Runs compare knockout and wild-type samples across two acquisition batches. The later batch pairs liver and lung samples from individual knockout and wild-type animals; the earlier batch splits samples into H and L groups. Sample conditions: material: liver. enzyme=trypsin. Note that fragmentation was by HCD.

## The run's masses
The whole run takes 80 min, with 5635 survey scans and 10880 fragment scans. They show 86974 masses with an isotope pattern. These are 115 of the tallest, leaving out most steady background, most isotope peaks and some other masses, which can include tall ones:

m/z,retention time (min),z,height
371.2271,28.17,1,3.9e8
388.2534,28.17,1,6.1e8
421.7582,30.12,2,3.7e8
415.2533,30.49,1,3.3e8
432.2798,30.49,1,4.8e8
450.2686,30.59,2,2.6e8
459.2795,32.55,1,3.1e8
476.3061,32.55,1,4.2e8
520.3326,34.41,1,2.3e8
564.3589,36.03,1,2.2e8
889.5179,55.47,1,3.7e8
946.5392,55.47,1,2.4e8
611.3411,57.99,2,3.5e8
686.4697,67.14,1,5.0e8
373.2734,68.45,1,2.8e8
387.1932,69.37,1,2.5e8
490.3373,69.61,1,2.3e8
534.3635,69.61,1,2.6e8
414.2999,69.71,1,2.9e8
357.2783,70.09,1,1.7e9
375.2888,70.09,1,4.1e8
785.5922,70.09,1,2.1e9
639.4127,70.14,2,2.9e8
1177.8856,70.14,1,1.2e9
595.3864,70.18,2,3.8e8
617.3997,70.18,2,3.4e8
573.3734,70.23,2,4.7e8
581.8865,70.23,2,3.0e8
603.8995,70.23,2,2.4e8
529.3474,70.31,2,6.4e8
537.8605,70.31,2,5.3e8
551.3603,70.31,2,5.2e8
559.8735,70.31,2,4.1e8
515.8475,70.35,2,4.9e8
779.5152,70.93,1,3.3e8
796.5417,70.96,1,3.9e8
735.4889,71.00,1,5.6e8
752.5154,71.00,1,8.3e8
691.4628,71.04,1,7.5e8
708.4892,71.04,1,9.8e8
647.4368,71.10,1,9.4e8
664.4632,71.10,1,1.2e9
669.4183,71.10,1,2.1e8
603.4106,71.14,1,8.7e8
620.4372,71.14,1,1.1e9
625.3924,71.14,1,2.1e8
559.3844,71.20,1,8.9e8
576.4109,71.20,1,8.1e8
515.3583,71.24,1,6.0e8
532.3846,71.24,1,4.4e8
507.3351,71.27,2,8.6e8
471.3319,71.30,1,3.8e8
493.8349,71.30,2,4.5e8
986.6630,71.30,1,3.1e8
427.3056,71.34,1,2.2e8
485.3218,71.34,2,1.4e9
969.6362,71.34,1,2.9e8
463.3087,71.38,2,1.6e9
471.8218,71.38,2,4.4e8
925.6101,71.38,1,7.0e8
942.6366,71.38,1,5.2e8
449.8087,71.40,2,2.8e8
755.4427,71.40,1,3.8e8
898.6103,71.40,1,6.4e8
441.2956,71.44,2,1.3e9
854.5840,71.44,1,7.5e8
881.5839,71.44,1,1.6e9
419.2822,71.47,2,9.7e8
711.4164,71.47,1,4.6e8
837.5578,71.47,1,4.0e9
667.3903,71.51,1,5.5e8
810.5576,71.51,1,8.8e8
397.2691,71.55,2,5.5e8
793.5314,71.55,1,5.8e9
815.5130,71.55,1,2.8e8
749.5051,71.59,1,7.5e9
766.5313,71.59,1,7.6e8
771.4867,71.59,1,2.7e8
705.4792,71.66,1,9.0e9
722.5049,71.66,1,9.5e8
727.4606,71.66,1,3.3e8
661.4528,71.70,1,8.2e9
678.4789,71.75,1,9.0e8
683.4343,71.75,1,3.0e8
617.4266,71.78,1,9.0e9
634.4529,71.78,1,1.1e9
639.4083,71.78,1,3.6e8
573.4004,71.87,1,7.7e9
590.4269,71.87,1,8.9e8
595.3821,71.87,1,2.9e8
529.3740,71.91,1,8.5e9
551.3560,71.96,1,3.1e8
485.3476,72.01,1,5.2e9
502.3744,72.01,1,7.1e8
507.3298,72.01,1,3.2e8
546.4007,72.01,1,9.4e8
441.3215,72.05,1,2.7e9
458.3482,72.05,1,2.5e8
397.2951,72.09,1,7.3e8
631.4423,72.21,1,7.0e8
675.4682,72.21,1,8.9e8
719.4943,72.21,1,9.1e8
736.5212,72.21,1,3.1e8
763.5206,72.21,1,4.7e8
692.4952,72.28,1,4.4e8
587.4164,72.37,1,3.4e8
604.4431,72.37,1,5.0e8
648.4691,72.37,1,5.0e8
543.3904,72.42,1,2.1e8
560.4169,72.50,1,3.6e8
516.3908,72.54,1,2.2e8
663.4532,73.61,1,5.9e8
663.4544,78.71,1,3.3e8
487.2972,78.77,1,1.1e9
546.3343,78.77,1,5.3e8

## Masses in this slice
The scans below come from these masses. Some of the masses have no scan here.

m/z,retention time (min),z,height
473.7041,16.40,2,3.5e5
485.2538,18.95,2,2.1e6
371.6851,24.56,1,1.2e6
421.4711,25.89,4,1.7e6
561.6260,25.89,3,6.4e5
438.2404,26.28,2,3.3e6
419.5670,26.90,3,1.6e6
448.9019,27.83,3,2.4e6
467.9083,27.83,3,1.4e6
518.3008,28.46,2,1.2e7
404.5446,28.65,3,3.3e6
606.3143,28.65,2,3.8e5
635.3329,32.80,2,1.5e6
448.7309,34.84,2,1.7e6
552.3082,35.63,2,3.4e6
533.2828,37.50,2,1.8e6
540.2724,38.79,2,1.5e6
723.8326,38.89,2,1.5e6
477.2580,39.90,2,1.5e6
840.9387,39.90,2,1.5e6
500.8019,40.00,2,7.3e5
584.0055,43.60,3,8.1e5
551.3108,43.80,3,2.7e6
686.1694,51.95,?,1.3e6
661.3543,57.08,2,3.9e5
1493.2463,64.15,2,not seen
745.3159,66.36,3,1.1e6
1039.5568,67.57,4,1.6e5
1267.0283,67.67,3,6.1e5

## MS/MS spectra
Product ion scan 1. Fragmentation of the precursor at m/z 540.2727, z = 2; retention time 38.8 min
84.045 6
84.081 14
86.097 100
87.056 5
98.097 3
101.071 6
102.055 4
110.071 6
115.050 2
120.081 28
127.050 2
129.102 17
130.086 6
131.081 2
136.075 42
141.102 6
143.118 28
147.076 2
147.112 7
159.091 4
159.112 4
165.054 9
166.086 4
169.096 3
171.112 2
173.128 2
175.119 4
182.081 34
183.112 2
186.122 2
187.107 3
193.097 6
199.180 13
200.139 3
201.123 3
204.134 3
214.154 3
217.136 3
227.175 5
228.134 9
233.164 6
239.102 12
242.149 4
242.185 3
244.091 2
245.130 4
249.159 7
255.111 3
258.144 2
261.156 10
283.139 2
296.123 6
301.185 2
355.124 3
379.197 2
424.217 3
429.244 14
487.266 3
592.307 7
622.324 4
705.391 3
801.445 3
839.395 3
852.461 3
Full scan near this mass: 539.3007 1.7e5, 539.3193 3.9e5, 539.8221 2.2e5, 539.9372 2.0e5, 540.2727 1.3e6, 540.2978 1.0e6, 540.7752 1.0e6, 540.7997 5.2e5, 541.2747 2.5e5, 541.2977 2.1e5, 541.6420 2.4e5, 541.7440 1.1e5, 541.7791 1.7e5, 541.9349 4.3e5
Call: LQGDALSVGGY, long shot
Fragment matches: Q-NH3 immonium = 84.045 | L/I immonium = 86.097 | Q immonium = 101.071 | Y immonium = 136.075 | y1 = 182.081 | a2 = 214.154 | y2 = 239.102 | b2 = 242.149 | internal GDA = 244.091 | y3 = 296.123

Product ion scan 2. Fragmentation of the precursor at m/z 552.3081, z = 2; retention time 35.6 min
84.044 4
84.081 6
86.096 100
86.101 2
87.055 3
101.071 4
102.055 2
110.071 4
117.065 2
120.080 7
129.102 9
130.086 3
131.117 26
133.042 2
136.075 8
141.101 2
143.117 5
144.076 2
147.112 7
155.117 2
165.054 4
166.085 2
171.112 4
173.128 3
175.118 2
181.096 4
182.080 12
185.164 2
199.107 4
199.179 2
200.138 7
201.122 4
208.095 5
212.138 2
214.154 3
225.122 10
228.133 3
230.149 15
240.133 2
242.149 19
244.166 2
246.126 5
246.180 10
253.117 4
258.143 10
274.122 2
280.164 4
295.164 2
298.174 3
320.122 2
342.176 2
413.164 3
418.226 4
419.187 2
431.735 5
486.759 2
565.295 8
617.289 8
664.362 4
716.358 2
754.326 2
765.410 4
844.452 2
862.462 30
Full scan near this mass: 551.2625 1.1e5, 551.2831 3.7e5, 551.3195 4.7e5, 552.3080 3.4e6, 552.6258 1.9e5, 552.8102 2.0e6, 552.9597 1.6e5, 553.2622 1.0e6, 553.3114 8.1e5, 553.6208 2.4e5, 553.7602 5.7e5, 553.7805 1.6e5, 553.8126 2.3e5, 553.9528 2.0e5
Call: no reliable match

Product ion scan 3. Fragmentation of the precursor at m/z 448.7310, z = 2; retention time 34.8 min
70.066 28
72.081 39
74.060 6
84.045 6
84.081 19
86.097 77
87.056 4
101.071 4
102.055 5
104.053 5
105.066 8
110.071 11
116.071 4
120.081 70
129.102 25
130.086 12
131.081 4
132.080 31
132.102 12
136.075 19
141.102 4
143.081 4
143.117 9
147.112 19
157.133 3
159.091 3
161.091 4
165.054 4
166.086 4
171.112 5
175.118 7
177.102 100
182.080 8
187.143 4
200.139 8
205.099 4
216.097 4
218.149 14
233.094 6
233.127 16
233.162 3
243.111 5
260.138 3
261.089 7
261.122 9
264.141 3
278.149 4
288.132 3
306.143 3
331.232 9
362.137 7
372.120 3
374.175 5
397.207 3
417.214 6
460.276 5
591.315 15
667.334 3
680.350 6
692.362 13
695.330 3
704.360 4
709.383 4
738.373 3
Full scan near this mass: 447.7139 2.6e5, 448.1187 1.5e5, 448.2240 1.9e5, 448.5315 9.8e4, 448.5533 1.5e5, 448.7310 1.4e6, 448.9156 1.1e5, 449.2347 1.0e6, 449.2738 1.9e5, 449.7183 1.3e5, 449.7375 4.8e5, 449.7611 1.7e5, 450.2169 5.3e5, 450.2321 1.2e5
Call: [Carbamidomethyl]-FTMELAK, very likely
Fragment matches: T immonium = 74.060 | E-H2O immonium = 84.045 | K-NH3 immonium = 84.081 | L/I immonium = 86.097 | E immonium = 102.055 | M immonium = 104.053 | F immonium = 120.081 | y1-H2O = 129.102 | y1-NH3 = 130.086 | y1 = 147.112 | a1 = 177.102 | y2-H2O = 200.139 | b1 = 205.099 | y2 = 218.149 | internal TM = 233.094 | internal ME = 261.089 | a2 = 278.149 | b2-H2O = 288.132 | b2 = 306.143 | y3 = 331.232 | internal TME = 362.137 | internal MEL = 374.175 | y4 = 460.276 | y5 = 591.315 | y6 = 692.362

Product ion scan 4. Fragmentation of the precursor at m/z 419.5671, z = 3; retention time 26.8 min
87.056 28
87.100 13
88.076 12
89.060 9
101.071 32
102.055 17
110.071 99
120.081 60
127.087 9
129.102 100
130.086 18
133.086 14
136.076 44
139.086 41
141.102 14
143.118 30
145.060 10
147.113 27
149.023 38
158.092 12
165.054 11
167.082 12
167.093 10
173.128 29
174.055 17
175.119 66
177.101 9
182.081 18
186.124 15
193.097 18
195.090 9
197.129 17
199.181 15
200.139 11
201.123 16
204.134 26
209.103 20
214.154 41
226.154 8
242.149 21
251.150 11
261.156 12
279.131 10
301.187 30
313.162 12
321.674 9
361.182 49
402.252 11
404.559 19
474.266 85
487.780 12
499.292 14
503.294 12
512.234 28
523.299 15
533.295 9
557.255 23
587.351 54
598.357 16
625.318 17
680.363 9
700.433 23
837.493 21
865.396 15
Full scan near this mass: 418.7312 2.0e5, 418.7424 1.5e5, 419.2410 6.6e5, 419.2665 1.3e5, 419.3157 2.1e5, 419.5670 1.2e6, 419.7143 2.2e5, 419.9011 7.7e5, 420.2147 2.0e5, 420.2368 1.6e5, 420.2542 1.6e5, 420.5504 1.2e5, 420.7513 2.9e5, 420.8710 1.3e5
Call: [Carbamidomethyl]-GPAHHLLLGER, likely
Fragment matches: a1 = 87.056 | E immonium = 102.055 | H immonium = 110.071 | y1-NH3 = 158.092 | y1 = 175.119 | b5++ = 279.131 | y3 = 361.182 | y4 = 474.266 | y8++ = 487.780 | y9++ = 523.299 | b5 = 557.255 | y5 = 587.351 | y6 = 700.433 | y7 = 837.493

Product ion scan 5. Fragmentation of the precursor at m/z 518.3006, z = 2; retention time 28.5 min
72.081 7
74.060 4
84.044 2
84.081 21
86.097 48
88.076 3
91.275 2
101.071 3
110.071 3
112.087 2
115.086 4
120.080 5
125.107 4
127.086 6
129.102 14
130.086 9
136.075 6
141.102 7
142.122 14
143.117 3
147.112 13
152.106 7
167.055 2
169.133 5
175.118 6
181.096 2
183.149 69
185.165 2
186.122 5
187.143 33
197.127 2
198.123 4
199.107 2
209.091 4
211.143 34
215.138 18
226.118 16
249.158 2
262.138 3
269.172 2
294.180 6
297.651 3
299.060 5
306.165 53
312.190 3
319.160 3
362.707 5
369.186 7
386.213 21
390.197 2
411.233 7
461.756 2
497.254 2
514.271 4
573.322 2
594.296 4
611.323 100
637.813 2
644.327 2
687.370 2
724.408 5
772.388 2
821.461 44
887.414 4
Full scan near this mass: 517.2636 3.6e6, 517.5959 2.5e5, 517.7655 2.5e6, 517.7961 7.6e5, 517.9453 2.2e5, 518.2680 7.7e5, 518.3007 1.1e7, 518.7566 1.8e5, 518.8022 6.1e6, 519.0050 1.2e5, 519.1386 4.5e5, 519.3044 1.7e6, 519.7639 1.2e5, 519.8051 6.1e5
Call: LTPLPQPNR, near certain
Fragment matches: T immonium = 74.060 | Q-NH3 immonium = 84.044 | L/I immonium = 86.097 | Q immonium = 101.071 | R-NH3 immonium = 112.087 | y1 = 175.118 | internal TP-H2O = 181.096 | internal PL-CO = 183.149 | a2 = 187.143 | b2-H2O = 197.127 | internal PQ-CO = 198.123 | internal TP = 199.107 | internal PL = 211.143 | b2 = 215.138 | internal PQ = 226.118 | b3-H2O = 294.180 | y5-NH3++ = 297.651 | y5++ = 306.165 | b3 = 312.190 | y6++ = 362.707 | y3-NH3 = 369.186 | y3 = 386.213 | y7++ = 411.233 | y8++ = 461.756 | y4 = 514.271 | y5-NH3 = 594.296 | y5 = 611.323 | y6 = 724.408 | y7 = 821.461

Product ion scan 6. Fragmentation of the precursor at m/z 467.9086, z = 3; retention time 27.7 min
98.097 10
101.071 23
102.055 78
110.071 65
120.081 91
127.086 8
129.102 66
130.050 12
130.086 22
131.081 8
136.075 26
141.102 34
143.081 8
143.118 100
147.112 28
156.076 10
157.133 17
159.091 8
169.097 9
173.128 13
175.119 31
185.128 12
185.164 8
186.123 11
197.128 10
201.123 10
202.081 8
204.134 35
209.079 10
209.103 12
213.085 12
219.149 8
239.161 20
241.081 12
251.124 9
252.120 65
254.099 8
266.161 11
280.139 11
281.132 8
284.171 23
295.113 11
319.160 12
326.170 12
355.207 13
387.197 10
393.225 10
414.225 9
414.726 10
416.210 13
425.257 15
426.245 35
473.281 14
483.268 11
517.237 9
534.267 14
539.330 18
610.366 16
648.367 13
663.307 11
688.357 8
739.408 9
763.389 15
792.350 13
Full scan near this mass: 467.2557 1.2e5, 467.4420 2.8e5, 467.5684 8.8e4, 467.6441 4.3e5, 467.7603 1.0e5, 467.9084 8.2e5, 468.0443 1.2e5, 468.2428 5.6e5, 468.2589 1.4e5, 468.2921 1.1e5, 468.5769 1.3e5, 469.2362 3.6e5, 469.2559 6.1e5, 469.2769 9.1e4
Call: unassigned

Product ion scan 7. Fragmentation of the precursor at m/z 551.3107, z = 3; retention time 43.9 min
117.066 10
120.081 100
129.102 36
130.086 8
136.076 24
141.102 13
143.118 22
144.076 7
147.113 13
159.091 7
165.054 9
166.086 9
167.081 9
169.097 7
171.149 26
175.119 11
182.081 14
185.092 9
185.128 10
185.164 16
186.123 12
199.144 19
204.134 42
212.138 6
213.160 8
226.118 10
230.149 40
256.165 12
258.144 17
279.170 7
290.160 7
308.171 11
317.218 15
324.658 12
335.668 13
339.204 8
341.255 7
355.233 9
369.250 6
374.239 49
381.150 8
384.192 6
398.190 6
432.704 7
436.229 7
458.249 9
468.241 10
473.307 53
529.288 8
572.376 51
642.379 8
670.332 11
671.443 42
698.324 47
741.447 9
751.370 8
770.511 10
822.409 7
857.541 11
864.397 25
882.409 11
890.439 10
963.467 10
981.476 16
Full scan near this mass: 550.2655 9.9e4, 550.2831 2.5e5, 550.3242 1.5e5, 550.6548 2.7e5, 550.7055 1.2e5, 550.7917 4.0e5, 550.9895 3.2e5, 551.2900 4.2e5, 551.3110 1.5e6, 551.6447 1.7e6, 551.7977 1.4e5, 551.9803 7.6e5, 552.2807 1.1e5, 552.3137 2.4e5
Call: GLHQDFPSVVVVGLGK, near certain
Fragment matches: F immonium = 120.081 | y1-H2O = 129.102 | y1-NH3 = 130.086 | a2 = 143.118 | y1 = 147.113 | internal PS-H2O = 167.081 | internal VV-CO = 171.149 | internal PS = 185.092 | y2-H2O = 186.123 | internal VV = 199.144 | y2 = 204.134 | internal VVG = 256.165 | b3-H2O = 290.160 | b3 = 308.171 | y3 = 317.218 | internal VVVG = 355.233 | internal VVGL = 369.250 | y4 = 374.239 | internal HQD = 381.150 | b7++ = 398.190 | b8-H2O++ = 432.704 | b4 = 436.229 | y5 = 473.307 | y6 = 572.376 | a6 = 670.332 | y7 = 671.443 | b6 = 698.324 | y8 = 770.511 | y9 = 857.541 | b8-H2O = 864.397 | b8 = 882.409 | b9-H2O = 963.467 | b9 = 981.476

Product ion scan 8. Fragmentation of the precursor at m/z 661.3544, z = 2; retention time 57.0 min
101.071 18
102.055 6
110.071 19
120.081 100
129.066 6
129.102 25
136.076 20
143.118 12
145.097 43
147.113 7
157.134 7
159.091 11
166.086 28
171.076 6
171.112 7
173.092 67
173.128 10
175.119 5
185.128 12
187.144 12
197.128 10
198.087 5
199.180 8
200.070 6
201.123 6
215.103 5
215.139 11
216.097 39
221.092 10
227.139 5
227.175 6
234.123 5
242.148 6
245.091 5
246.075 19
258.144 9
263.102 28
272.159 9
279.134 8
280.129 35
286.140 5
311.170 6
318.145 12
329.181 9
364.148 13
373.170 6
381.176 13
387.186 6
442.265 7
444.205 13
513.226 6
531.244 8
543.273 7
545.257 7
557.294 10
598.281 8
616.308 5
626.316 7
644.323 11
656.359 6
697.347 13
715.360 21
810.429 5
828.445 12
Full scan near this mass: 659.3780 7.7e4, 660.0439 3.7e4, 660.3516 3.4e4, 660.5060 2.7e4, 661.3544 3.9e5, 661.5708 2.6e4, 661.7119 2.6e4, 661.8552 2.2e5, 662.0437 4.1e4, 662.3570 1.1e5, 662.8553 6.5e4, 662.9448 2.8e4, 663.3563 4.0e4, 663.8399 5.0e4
Call: TAVDSGIALLTNF, near certain
Fragment matches: F immonium = 120.081 | internal AV-CO = 143.118 | a2 = 145.097 | internal IA-CO = 157.134 | y1 = 166.086 | internal AV = 171.112 | b2 = 173.092 | internal IA = 185.128 | internal LT-CO = 187.144 | internal LT-H2O = 197.128 | internal TN-H2O = 198.087 | internal LL-CO = 199.180 | internal VD = 215.103 | internal LT = 215.139 | internal TN = 216.097 | internal LL = 227.175 | internal GIA = 242.148 | internal SGI = 258.144 | y2-NH3 = 263.102 | b3 = 272.159 | y2 = 280.129 | internal AVD = 286.140 | internal LTN-H2O = 311.170 | internal LTN = 329.181 | y3-NH3 = 364.148 | internal AVDS = 373.170 | y3 = 381.176 | b4 = 387.186 | internal LLTN = 442.265 | b6-H2O = 513.226 | b6 = 531.244 | b7-H2O = 626.316 | b7 = 644.323 | b8-H2O = 697.347 | b8 = 715.360 | b9-H2O = 810.429 | b9 = 828.445

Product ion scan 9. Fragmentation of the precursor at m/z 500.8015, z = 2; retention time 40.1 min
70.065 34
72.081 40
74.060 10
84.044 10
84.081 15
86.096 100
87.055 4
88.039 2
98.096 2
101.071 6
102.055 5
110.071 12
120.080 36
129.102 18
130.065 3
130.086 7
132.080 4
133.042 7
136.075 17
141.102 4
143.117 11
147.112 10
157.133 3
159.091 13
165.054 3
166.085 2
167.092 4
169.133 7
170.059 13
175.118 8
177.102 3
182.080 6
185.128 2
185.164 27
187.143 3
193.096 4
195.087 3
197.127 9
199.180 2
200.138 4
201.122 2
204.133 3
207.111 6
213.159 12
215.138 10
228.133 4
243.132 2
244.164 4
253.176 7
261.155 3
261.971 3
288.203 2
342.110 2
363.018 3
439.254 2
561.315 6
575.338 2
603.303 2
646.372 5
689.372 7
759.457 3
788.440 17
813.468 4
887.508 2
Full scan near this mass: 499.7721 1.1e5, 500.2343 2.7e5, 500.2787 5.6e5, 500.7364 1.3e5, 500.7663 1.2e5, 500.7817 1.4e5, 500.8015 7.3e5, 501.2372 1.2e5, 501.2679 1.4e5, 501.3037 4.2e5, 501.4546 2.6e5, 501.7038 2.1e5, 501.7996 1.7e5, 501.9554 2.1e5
Call: LVVQC[Carbamidomethyl]LLR, very likely
Fragment matches: V immonium = 72.081 | Q-NH3 immonium = 84.044 | L/I immonium = 86.096 | Q immonium = 101.071 | C(cam) immonium = 133.042 | y1 = 175.118 | a2 = 185.164 | b2 = 213.159 | y2 = 288.203 | y4 = 561.315 | y5 = 689.372 | y6 = 788.440 | y7 = 887.508

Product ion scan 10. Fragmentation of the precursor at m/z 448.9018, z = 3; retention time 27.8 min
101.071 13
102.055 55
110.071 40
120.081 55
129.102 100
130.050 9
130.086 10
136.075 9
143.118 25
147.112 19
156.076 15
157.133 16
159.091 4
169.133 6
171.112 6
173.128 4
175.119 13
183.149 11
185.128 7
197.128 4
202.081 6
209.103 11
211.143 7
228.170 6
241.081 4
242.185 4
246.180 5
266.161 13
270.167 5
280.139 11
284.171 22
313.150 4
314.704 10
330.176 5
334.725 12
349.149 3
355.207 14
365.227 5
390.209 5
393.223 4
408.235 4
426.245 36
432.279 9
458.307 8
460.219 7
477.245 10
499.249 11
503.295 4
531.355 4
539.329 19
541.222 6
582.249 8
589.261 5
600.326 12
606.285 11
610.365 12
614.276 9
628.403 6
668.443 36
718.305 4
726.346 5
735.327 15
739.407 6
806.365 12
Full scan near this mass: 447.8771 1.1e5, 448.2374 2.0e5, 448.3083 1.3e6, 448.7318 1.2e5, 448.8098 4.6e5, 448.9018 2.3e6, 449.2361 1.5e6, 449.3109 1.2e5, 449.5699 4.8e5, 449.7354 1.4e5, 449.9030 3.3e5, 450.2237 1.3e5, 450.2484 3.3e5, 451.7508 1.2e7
Call: KSNFEEALAAHK, near certain
Fragment matches: E immonium = 102.055 | H immonium = 110.071 | F immonium = 120.081 | y1-H2O = 129.102 | y1-NH3 = 130.086 | y1 = 147.112 | y2-H2O = 266.161 | y5++ = 270.167 | internal AAH = 280.139 | y2 = 284.171 | b3-NH3 = 313.150 | b3 = 330.176 | internal SNF = 349.149 | y3 = 355.207 | internal LAAH = 393.223 | y4-H2O = 408.235 | y4 = 426.245 | b4-NH3 = 460.219 | b4 = 477.245 | y5 = 539.329 | b5-NH3 = 589.261 | b5 = 606.285 | y6 = 610.365 | b6-NH3 = 718.305 | b6 = 735.327 | y7 = 739.407 | b7 = 806.365

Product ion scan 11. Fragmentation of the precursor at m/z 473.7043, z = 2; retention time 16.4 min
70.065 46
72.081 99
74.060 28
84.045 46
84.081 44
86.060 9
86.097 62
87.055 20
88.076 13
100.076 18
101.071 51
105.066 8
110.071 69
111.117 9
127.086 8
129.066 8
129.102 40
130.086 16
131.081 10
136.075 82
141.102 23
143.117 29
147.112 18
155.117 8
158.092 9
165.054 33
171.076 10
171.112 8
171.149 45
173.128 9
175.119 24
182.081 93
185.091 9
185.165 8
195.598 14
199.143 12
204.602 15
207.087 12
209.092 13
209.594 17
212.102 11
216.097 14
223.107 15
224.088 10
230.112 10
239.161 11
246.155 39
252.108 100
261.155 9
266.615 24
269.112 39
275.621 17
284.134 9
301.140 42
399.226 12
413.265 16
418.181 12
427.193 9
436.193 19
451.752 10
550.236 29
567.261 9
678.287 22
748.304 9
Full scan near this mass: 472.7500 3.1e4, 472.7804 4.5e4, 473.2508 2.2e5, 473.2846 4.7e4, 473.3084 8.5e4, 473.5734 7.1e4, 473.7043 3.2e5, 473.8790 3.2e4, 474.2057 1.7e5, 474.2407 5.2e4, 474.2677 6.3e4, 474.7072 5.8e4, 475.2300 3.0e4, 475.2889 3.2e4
Call: HNPSNQSY, very likely
Fragment matches: P immonium = 70.065 | Q-NH3 immonium = 84.045 | N immonium = 87.055 | Q immonium = 101.071 | H immonium = 110.071 | Y immonium = 136.075 | y1 = 182.081 | b4-H2O++ = 209.594 | b2 = 252.108 | b5-H2O++ = 266.615 | y2 = 269.112 | b5++ = 275.621 | b4-H2O = 418.181 | internal PSNQ = 427.193 | b4 = 436.193 | b5 = 550.236 | b6 = 678.287 | b7-NH3 = 748.304

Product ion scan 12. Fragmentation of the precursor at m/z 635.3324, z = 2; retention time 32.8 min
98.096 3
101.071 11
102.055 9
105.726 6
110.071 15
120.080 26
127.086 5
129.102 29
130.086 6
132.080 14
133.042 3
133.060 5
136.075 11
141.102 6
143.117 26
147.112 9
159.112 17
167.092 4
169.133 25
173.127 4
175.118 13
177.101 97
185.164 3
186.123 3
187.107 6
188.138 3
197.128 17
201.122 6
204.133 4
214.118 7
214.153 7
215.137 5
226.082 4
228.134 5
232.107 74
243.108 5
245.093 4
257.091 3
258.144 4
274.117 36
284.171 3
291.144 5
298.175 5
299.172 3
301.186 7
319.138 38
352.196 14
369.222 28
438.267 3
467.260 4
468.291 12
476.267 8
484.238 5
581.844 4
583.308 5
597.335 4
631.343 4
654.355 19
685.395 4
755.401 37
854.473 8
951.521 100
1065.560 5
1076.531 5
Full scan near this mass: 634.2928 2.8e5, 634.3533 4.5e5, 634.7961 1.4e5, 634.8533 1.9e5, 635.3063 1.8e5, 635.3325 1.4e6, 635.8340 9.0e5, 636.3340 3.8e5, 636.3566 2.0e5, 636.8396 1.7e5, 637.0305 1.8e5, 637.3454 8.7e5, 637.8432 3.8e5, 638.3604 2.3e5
Call: [Carbamidomethyl]-FNPVTGEVPPR, very likely
Fragment matches: E immonium = 102.055 | F immonium = 120.080 | internal PV-CO = 169.133 | internal VT-CO = 173.127 | y1 = 175.118 | a1 = 177.101 | internal PV = 197.128 | internal VT = 201.122 | internal VTG = 258.144 | a2 = 291.144 | internal PVT = 298.175 | y5++ = 299.172 | b2 = 319.138 | y3-NH3 = 352.196 | y3 = 369.222 | y9-H2O++ = 467.260 | y4 = 468.291 | y9++ = 476.267 | internal PVTGE = 484.238 | internal PVTGEV = 583.308 | y5 = 597.335 | y6 = 654.355 | y7 = 755.401 | y8 = 854.473 | y9 = 951.521 | y10 = 1065.560

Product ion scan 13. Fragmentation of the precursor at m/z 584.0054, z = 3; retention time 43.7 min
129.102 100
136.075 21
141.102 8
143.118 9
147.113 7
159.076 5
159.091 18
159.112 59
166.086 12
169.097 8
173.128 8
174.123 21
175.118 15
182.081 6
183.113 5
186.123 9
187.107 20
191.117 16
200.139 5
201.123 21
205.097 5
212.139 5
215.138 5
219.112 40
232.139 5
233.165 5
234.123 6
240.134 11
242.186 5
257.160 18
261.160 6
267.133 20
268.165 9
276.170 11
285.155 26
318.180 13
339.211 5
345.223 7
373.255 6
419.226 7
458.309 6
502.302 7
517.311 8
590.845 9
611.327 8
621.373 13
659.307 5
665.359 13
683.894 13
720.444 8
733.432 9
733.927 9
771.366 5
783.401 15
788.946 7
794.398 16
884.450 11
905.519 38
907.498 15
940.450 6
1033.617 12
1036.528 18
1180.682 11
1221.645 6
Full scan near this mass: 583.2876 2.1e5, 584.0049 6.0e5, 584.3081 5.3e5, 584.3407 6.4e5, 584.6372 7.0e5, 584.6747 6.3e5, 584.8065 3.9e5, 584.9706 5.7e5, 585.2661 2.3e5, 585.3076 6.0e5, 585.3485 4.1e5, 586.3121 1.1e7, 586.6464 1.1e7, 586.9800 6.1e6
Call: [Carbamidomethyl]-VQVSVFKGQVYILGR, likely
Fragment matches: a1 = 129.102 | Y immonium = 136.075 | y1 = 175.118 | y2 = 232.139 | a2 = 257.160 | b2 = 285.155 | y3 = 345.223 | y4 = 458.309 | y9++ = 517.311 | y10++ = 590.845 | y5 = 621.373 | y12++ = 683.894 | y6 = 720.444 | y13++ = 733.432 | y13++ isotope = 733.927 | y14-NH3++ = 788.946 | y8 = 905.519 | y9 = 1033.617 | y10 = 1180.682

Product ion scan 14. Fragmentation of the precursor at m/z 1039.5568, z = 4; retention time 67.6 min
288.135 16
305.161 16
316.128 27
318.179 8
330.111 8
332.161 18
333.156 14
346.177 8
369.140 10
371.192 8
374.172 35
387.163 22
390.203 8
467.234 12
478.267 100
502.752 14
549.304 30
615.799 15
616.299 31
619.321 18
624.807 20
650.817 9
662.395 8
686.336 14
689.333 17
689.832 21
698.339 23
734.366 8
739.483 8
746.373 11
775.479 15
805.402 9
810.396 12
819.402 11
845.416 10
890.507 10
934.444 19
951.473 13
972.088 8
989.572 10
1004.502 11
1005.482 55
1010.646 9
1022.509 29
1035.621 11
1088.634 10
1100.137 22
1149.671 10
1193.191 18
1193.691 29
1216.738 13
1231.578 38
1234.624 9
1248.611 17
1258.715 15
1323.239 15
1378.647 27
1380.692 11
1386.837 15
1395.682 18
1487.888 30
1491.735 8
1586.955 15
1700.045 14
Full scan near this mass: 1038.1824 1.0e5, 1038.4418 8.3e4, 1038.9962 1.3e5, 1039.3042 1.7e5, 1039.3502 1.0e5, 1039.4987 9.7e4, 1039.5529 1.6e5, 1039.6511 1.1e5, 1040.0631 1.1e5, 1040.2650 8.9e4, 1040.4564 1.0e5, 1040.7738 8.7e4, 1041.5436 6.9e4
Call: none found

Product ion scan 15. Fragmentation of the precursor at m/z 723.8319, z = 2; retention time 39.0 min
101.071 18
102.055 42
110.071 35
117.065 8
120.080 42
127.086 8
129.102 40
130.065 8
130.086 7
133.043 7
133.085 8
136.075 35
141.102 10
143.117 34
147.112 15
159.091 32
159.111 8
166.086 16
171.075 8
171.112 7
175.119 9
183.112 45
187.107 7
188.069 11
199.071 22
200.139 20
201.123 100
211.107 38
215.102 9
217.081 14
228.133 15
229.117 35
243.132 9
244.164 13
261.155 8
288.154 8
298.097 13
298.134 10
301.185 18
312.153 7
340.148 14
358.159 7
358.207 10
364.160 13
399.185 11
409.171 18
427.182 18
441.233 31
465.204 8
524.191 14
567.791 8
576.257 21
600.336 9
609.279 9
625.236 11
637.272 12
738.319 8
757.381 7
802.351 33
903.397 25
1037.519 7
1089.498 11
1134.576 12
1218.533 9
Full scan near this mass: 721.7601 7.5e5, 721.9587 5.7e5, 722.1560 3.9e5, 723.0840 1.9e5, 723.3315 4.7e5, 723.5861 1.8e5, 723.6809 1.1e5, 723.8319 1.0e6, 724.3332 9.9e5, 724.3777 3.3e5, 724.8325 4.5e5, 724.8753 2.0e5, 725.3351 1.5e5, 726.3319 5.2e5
Call: EVESVTPEHC[Carbamidomethyl]IF, near certain
Fragment matches: a1 = 102.055 | H immonium = 110.071 | F immonium = 120.080 | C(cam) immonium = 133.043 | y1 = 166.086 | a2 = 201.123 | b2-H2O = 211.107 | b2 = 229.117 | internal SVT = 288.154 | b3-H2O = 340.148 | b3 = 358.159 | internal PEH = 364.160 | b4-H2O = 427.182 | internal TPEH = 465.204 | internal PEHC[Carbamidomethyl] = 524.191 | y4 = 576.257 | internal PEHC[Carbamidomethyl]I = 637.272 | y6 = 802.351 | y7 = 903.397 | y9 = 1089.498 | y10 = 1218.533

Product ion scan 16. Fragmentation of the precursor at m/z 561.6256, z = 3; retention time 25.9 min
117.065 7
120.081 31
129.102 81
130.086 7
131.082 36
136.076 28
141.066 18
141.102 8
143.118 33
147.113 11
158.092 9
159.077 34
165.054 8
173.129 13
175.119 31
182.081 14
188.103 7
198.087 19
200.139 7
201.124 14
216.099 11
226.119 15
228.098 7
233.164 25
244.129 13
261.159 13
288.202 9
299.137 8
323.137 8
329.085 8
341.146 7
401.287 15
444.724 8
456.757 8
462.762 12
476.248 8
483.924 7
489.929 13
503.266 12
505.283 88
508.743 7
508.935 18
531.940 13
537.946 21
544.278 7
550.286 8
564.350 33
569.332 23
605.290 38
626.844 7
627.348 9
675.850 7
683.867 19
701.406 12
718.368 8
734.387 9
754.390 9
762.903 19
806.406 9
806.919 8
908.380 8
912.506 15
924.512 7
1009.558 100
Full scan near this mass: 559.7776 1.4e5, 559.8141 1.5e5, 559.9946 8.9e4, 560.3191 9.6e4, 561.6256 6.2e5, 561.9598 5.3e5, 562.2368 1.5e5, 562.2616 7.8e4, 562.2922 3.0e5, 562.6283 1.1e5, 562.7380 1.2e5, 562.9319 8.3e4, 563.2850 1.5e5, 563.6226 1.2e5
Call: ASGTNDKPGGPHYILR, near certain
Fragment matches: a2 = 131.082 | Y immonium = 136.076 | b2-H2O = 141.066 | y1-NH3 = 158.092 | b2 = 159.077 | y1 = 175.119 | a3 = 188.103 | b3-H2O = 198.087 | b3 = 216.099 | internal DK = 244.129 | y2 = 288.202 | b4-H2O = 299.137 | y3 = 401.287 | y8++ = 456.757 | y13+++ = 489.929 | y9++ = 505.283 | y14+++ = 508.935 | y15+++ = 537.946 | y4 = 564.350 | y10++ = 569.332 | y11++ = 626.844 | y11++ isotope = 627.348 | y12++ = 683.867 | y5 = 701.406 | y13++ = 734.387 | y14-NH3++ = 754.390 | y14++ = 762.903 | y8 = 912.506 | y9 = 1009.558

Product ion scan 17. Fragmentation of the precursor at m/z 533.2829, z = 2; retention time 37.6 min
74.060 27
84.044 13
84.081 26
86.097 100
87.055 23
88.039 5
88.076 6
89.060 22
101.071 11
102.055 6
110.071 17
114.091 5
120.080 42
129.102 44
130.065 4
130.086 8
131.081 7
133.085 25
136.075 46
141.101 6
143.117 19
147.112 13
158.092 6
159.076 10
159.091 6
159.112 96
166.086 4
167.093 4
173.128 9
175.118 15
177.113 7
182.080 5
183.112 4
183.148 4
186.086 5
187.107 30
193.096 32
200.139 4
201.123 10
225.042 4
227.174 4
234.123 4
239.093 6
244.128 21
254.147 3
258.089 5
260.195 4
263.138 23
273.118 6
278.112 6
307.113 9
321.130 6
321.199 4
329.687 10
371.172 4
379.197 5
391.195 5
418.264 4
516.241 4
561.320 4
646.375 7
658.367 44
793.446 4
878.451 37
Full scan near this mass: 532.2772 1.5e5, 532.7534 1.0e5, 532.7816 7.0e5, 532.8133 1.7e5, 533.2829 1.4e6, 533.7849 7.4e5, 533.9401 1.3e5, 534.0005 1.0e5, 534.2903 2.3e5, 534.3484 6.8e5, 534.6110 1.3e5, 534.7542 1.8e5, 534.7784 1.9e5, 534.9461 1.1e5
Call: TGNFLDGTLK, likely
Fragment matches: a1 = 74.060 | K-NH3 immonium = 84.081 | L/I immonium = 86.097 | N immonium = 87.055 | D immonium = 88.039 | F immonium = 120.080 | y1-H2O = 129.102 | y1-NH3 = 130.086 | a2 = 131.081 | y1 = 147.112 | b2 = 159.076 | y2 = 260.195 | b3 = 273.118 | y4 = 418.264 | b5-NH3 = 516.241 | y6 = 646.375 | y7 = 793.446

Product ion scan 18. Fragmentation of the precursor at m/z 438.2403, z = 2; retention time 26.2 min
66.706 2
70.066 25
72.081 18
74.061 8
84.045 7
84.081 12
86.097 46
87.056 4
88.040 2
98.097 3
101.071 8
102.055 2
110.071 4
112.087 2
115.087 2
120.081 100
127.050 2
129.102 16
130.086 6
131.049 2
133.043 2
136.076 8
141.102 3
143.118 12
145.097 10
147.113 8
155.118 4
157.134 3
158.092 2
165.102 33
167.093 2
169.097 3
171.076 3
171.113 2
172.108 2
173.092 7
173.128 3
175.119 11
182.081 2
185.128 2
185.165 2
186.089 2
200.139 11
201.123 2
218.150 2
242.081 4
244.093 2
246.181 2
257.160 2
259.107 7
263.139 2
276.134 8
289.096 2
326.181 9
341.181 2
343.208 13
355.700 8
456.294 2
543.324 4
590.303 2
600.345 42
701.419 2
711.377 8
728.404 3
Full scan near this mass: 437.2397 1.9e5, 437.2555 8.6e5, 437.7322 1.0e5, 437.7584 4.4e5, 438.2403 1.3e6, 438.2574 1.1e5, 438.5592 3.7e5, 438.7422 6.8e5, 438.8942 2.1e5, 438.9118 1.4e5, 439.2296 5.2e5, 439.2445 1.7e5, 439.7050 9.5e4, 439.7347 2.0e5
Call: FQGSLPAR, near certain
Fragment matches: P immonium = 70.066 | Q-NH3 immonium = 84.045 | L/I immonium = 86.097 | Q immonium = 101.071 | R-NH3 immonium = 112.087 | F immonium = 120.081 | internal PA-CO = 141.102 | y1-NH3 = 158.092 | internal PA = 169.097 | internal SL-CO = 173.128 | y1 = 175.119 | internal SL = 201.123 | b2-NH3 = 259.107 | b2 = 276.134 | y3-NH3 = 326.181 | y3 = 343.208 | y7-H2O++ = 355.700 | y4 = 456.294 | y5 = 543.324 | y6 = 600.345 | y7-NH3 = 711.377 | y7 = 728.404

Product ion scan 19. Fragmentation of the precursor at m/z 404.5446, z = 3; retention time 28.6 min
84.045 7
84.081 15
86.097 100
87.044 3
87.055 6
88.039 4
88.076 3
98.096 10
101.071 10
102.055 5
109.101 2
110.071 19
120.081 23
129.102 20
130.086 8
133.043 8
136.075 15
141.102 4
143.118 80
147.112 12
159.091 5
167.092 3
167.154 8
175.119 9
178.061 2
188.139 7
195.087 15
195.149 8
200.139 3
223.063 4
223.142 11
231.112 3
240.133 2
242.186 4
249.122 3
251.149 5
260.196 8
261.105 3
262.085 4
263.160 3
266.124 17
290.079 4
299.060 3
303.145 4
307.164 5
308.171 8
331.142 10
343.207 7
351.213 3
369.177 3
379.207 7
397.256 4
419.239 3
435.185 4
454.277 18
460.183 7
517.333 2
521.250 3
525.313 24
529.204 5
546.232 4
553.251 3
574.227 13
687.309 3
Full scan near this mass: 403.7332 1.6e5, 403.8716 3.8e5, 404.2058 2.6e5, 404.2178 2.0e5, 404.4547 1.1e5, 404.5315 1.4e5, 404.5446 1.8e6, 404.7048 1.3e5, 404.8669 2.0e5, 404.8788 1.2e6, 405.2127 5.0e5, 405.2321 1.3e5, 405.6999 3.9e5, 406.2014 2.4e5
Call: [Carbamidomethyl]-LC[Carbamidomethyl]ENIAGHLK, very likely
Fragment matches: E-H2O immonium = 84.045 | K-NH3 immonium = 84.081 | L/I immonium = 86.097 | N immonium = 87.055 | E immonium = 102.055 | H immonium = 110.071 | y1-H2O = 129.102 | y1-NH3 = 130.086 | C(cam) immonium = 133.043 | a1 = 143.118 | y1 = 147.112 | internal GH-CO = 167.092 | internal GH = 195.087 | y2-H2O = 242.186 | internal HL = 251.149 | y2 = 260.196 | internal C[Carbamidomethyl]E-CO = 262.085 | y5++ = 263.160 | internal AGH = 266.124 | internal C[Carbamidomethyl]E = 290.079 | a2 = 303.145 | internal GHL = 308.171 | b2 = 331.142 | internal IAGH = 379.207 | y3 = 397.256 | y4 = 454.277 | b3 = 460.183 | y5 = 525.313 | a4 = 546.232 | b4 = 574.227 | b5 = 687.309

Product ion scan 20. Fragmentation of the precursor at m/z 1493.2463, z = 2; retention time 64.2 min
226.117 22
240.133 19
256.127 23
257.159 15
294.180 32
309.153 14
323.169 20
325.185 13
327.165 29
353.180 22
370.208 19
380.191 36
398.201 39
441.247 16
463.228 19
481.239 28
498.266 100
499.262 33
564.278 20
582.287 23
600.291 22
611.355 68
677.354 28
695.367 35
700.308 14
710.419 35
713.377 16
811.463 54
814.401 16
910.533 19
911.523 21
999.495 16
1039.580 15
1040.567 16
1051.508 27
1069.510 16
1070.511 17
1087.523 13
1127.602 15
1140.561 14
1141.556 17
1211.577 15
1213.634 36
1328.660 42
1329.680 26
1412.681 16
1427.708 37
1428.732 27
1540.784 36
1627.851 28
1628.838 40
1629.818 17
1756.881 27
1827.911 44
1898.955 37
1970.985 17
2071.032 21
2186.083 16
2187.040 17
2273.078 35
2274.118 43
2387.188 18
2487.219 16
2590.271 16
Call: TGPAATTLSDTAAAESLVDSSEVTVIGFFK, near certain
Fragment matches: internal GPA = 226.117 | internal PAA = 240.133 | b3 = 256.127 | y2 = 294.180 | b4-H2O = 309.153 | b4 = 327.165 | a5 = 370.208 | b5-H2O = 380.191 | b5 = 398.201 | y3 = 441.247 | b6-H2O = 481.239 | y4 = 498.266 | b7-H2O = 582.287 | b7 = 600.291 | y5 = 611.355 | b8-H2O = 695.367 | y6 = 710.419 | b8 = 713.377 | y7 = 811.463 | y8 = 910.533 | y9 = 1039.580 | b12-H2O = 1069.510 | b12-H2O isotope = 1070.511 | b12 = 1087.523 | b13-H2O = 1140.561 | b13-H2O isotope = 1141.556 | b14-H2O = 1211.577 | y11 = 1213.634 | y12 = 1328.660 | y13 = 1427.708 | y15 = 1627.851 | y16 = 1756.881 | y17 = 1827.911 | y18 = 1898.955 | y20 = 2071.032 | y21 = 2186.083 | y22 = 2273.078 | y24 = 2487.219

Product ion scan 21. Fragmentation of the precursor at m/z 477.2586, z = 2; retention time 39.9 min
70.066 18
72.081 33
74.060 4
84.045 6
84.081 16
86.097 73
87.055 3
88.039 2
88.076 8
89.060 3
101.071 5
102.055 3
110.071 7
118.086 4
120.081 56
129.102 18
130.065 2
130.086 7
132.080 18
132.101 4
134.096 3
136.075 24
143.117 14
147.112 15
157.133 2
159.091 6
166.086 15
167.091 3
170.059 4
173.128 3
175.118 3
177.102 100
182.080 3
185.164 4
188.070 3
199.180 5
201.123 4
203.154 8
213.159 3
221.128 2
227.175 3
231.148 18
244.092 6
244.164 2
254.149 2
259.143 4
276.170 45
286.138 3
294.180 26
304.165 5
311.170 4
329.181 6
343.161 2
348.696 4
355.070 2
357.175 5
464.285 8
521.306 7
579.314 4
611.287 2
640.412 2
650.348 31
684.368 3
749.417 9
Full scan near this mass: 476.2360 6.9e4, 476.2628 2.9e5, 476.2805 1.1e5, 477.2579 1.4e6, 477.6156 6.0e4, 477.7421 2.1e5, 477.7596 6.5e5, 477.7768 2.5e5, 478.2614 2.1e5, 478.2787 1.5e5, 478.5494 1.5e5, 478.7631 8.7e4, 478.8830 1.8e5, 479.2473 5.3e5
Call: [Carbamidomethyl]-FVADGIFK, very likely
Fragment matches: V immonium = 72.081 | K-NH3 immonium = 84.081 | L/I immonium = 86.097 | D immonium = 88.039 | F immonium = 120.081 | y1-H2O = 129.102 | y1-NH3 = 130.086 | y1 = 147.112 | a1 = 177.102 | internal ADG = 244.092 | a2 = 276.170 | internal VAD = 286.138 | y2 = 294.180 | b2 = 304.165 | internal VADG = 343.161 | internal ADGI = 357.175 | y4 = 464.285 | y5 = 579.314 | y6 = 650.348 | y7 = 749.417

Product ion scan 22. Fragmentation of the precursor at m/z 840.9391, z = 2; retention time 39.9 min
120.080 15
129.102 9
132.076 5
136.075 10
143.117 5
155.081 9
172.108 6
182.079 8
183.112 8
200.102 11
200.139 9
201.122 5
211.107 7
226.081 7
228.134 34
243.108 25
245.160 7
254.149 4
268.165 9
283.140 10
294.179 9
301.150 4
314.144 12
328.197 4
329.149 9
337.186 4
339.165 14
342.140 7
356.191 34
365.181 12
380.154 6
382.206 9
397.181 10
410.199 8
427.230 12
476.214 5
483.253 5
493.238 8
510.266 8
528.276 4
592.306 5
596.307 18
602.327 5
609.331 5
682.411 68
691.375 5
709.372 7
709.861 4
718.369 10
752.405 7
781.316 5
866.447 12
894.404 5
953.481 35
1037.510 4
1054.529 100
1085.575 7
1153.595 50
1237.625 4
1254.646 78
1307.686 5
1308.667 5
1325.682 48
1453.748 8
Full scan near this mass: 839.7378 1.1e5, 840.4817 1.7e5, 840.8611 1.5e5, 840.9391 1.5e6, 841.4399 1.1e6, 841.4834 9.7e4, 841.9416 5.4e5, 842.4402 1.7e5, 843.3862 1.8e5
Call: LNQATVTSNRPGLFY, near certain
Fragment matches: F immonium = 120.080 | Y immonium = 136.075 | internal PG = 155.081 | internal QA-CO = 172.108 | y1 = 182.079 | internal TV-H2O = 183.112 | internal QA = 200.102 | a2 = 200.139 | internal TV = 201.122 | b2-NH3 = 211.107 | b2 = 228.134 | internal NQ = 243.108 | internal PGL = 268.165 | internal QAT-H2O = 283.140 | internal QAT = 301.150 | internal NQA = 314.144 | a3 = 328.197 | y2 = 329.149 | b3-NH3 = 339.165 | b3 = 356.191 | b4-NH3 = 410.199 | b4 = 427.230 | b5-H2O = 510.266 | b5 = 528.276 | y5 = 596.307 | b6-H2O = 609.331 | y13-H2O++ = 718.369 | y6 = 752.405 | y7 = 866.447 | y8 = 953.481 | y9-NH3 = 1037.510 | y9 = 1054.529 | b10 = 1085.575 | y10 = 1153.595 | y11-NH3 = 1237.625 | y11 = 1254.646 | y12-NH3 = 1308.667 | y12 = 1325.682 | y13 = 1453.748

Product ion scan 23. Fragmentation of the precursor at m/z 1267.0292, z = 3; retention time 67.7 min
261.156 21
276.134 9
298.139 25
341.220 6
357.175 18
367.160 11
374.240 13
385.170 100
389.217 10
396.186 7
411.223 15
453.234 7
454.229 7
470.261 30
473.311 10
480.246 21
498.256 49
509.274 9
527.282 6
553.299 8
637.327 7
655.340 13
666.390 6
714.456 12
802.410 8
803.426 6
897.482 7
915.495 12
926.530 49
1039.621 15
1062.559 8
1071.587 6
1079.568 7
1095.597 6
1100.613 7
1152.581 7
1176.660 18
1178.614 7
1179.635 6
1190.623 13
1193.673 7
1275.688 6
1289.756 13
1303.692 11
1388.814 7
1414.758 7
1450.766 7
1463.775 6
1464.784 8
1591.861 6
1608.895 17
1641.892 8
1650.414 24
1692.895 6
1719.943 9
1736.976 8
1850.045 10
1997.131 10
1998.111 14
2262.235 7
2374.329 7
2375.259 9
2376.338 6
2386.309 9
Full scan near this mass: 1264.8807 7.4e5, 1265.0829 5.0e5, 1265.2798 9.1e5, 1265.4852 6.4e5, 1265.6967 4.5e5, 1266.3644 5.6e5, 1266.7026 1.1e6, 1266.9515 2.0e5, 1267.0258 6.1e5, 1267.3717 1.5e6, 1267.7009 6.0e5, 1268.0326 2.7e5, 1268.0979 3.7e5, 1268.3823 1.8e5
Call: SPAELPGTGTLQFLFQLFLQGYVLHLPDLQVLNK isolated at M+2, very likely
Fragment matches: y2 = 261.156 | internal QF = 276.134 | internal PAE = 298.139 | internal LQV = 341.220 | a4 = 357.175 | b4-H2O = 367.160 | y3 = 374.240 | b4 = 385.170 | internal LQF = 389.217 | internal PAEL = 411.223 | internal PDLQ = 454.229 | a5 = 470.261 | y4 = 473.311 | b5-H2O = 480.246 | b5 = 498.256 | internal PGTGTL = 527.282 | internal PDLQV = 553.299 | y6 = 714.456 | y8 = 926.530 | y9 = 1039.621 | b12 = 1152.581 | y10 = 1176.660 | y11 = 1289.756 | y12 = 1388.814 | y14-NH3 = 1591.861 | y14 = 1608.895 | y29-NH3++ = 1641.892 | y29++ = 1650.414 | y15-NH3 = 1719.943 | y15 = 1736.976 | y16 = 1850.045 | y17 = 1997.131

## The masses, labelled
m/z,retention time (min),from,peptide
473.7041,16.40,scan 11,HNPSNQSY
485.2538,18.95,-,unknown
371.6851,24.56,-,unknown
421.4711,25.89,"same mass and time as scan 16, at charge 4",ASGTNDKPGGPHYILR
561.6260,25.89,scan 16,ASGTNDKPGGPHYILR
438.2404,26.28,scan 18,FQGSLPAR
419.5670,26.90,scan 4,[Carbamidomethyl]-GPAHHLLLGER (uncertain)
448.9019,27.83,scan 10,KSNFEEALAAHK
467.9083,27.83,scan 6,unknown
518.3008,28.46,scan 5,LTPLPQPNR
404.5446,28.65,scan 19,[Carbamidomethyl]-LC[Carbamidomethyl]ENIAGHLK
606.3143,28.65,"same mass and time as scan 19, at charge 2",[Carbamidomethyl]-LC[Carbamidomethyl]ENIAGHLK
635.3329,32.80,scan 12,[Carbamidomethyl]-FNPVTGEVPPR
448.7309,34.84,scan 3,[Carbamidomethyl]-FTMELAK
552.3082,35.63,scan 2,unknown
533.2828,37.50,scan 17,TGNFLDGTLK (uncertain)
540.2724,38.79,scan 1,LQGDALSVGGY (only a guess)
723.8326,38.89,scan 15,EVESVTPEHC[Carbamidomethyl]IF
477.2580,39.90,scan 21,[Carbamidomethyl]-FVADGIFK
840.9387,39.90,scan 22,LNQATVTSNRPGLFY
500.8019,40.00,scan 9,LVVQC[Carbamidomethyl]LLR
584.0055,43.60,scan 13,[Carbamidomethyl]-VQVSVFKGQVYILGR (uncertain)
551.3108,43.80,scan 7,GLHQDFPSVVVVGLGK
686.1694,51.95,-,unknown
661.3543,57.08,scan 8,TAVDSGIALLTNF
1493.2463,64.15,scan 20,TGPAATTLSDTAAAESLVDSSEVTVIGFFK
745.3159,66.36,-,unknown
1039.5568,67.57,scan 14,unknown
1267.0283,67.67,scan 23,SPAELPGTGTLQFLFQLFLQGYVLHLPDLQVLNK isolated at M+2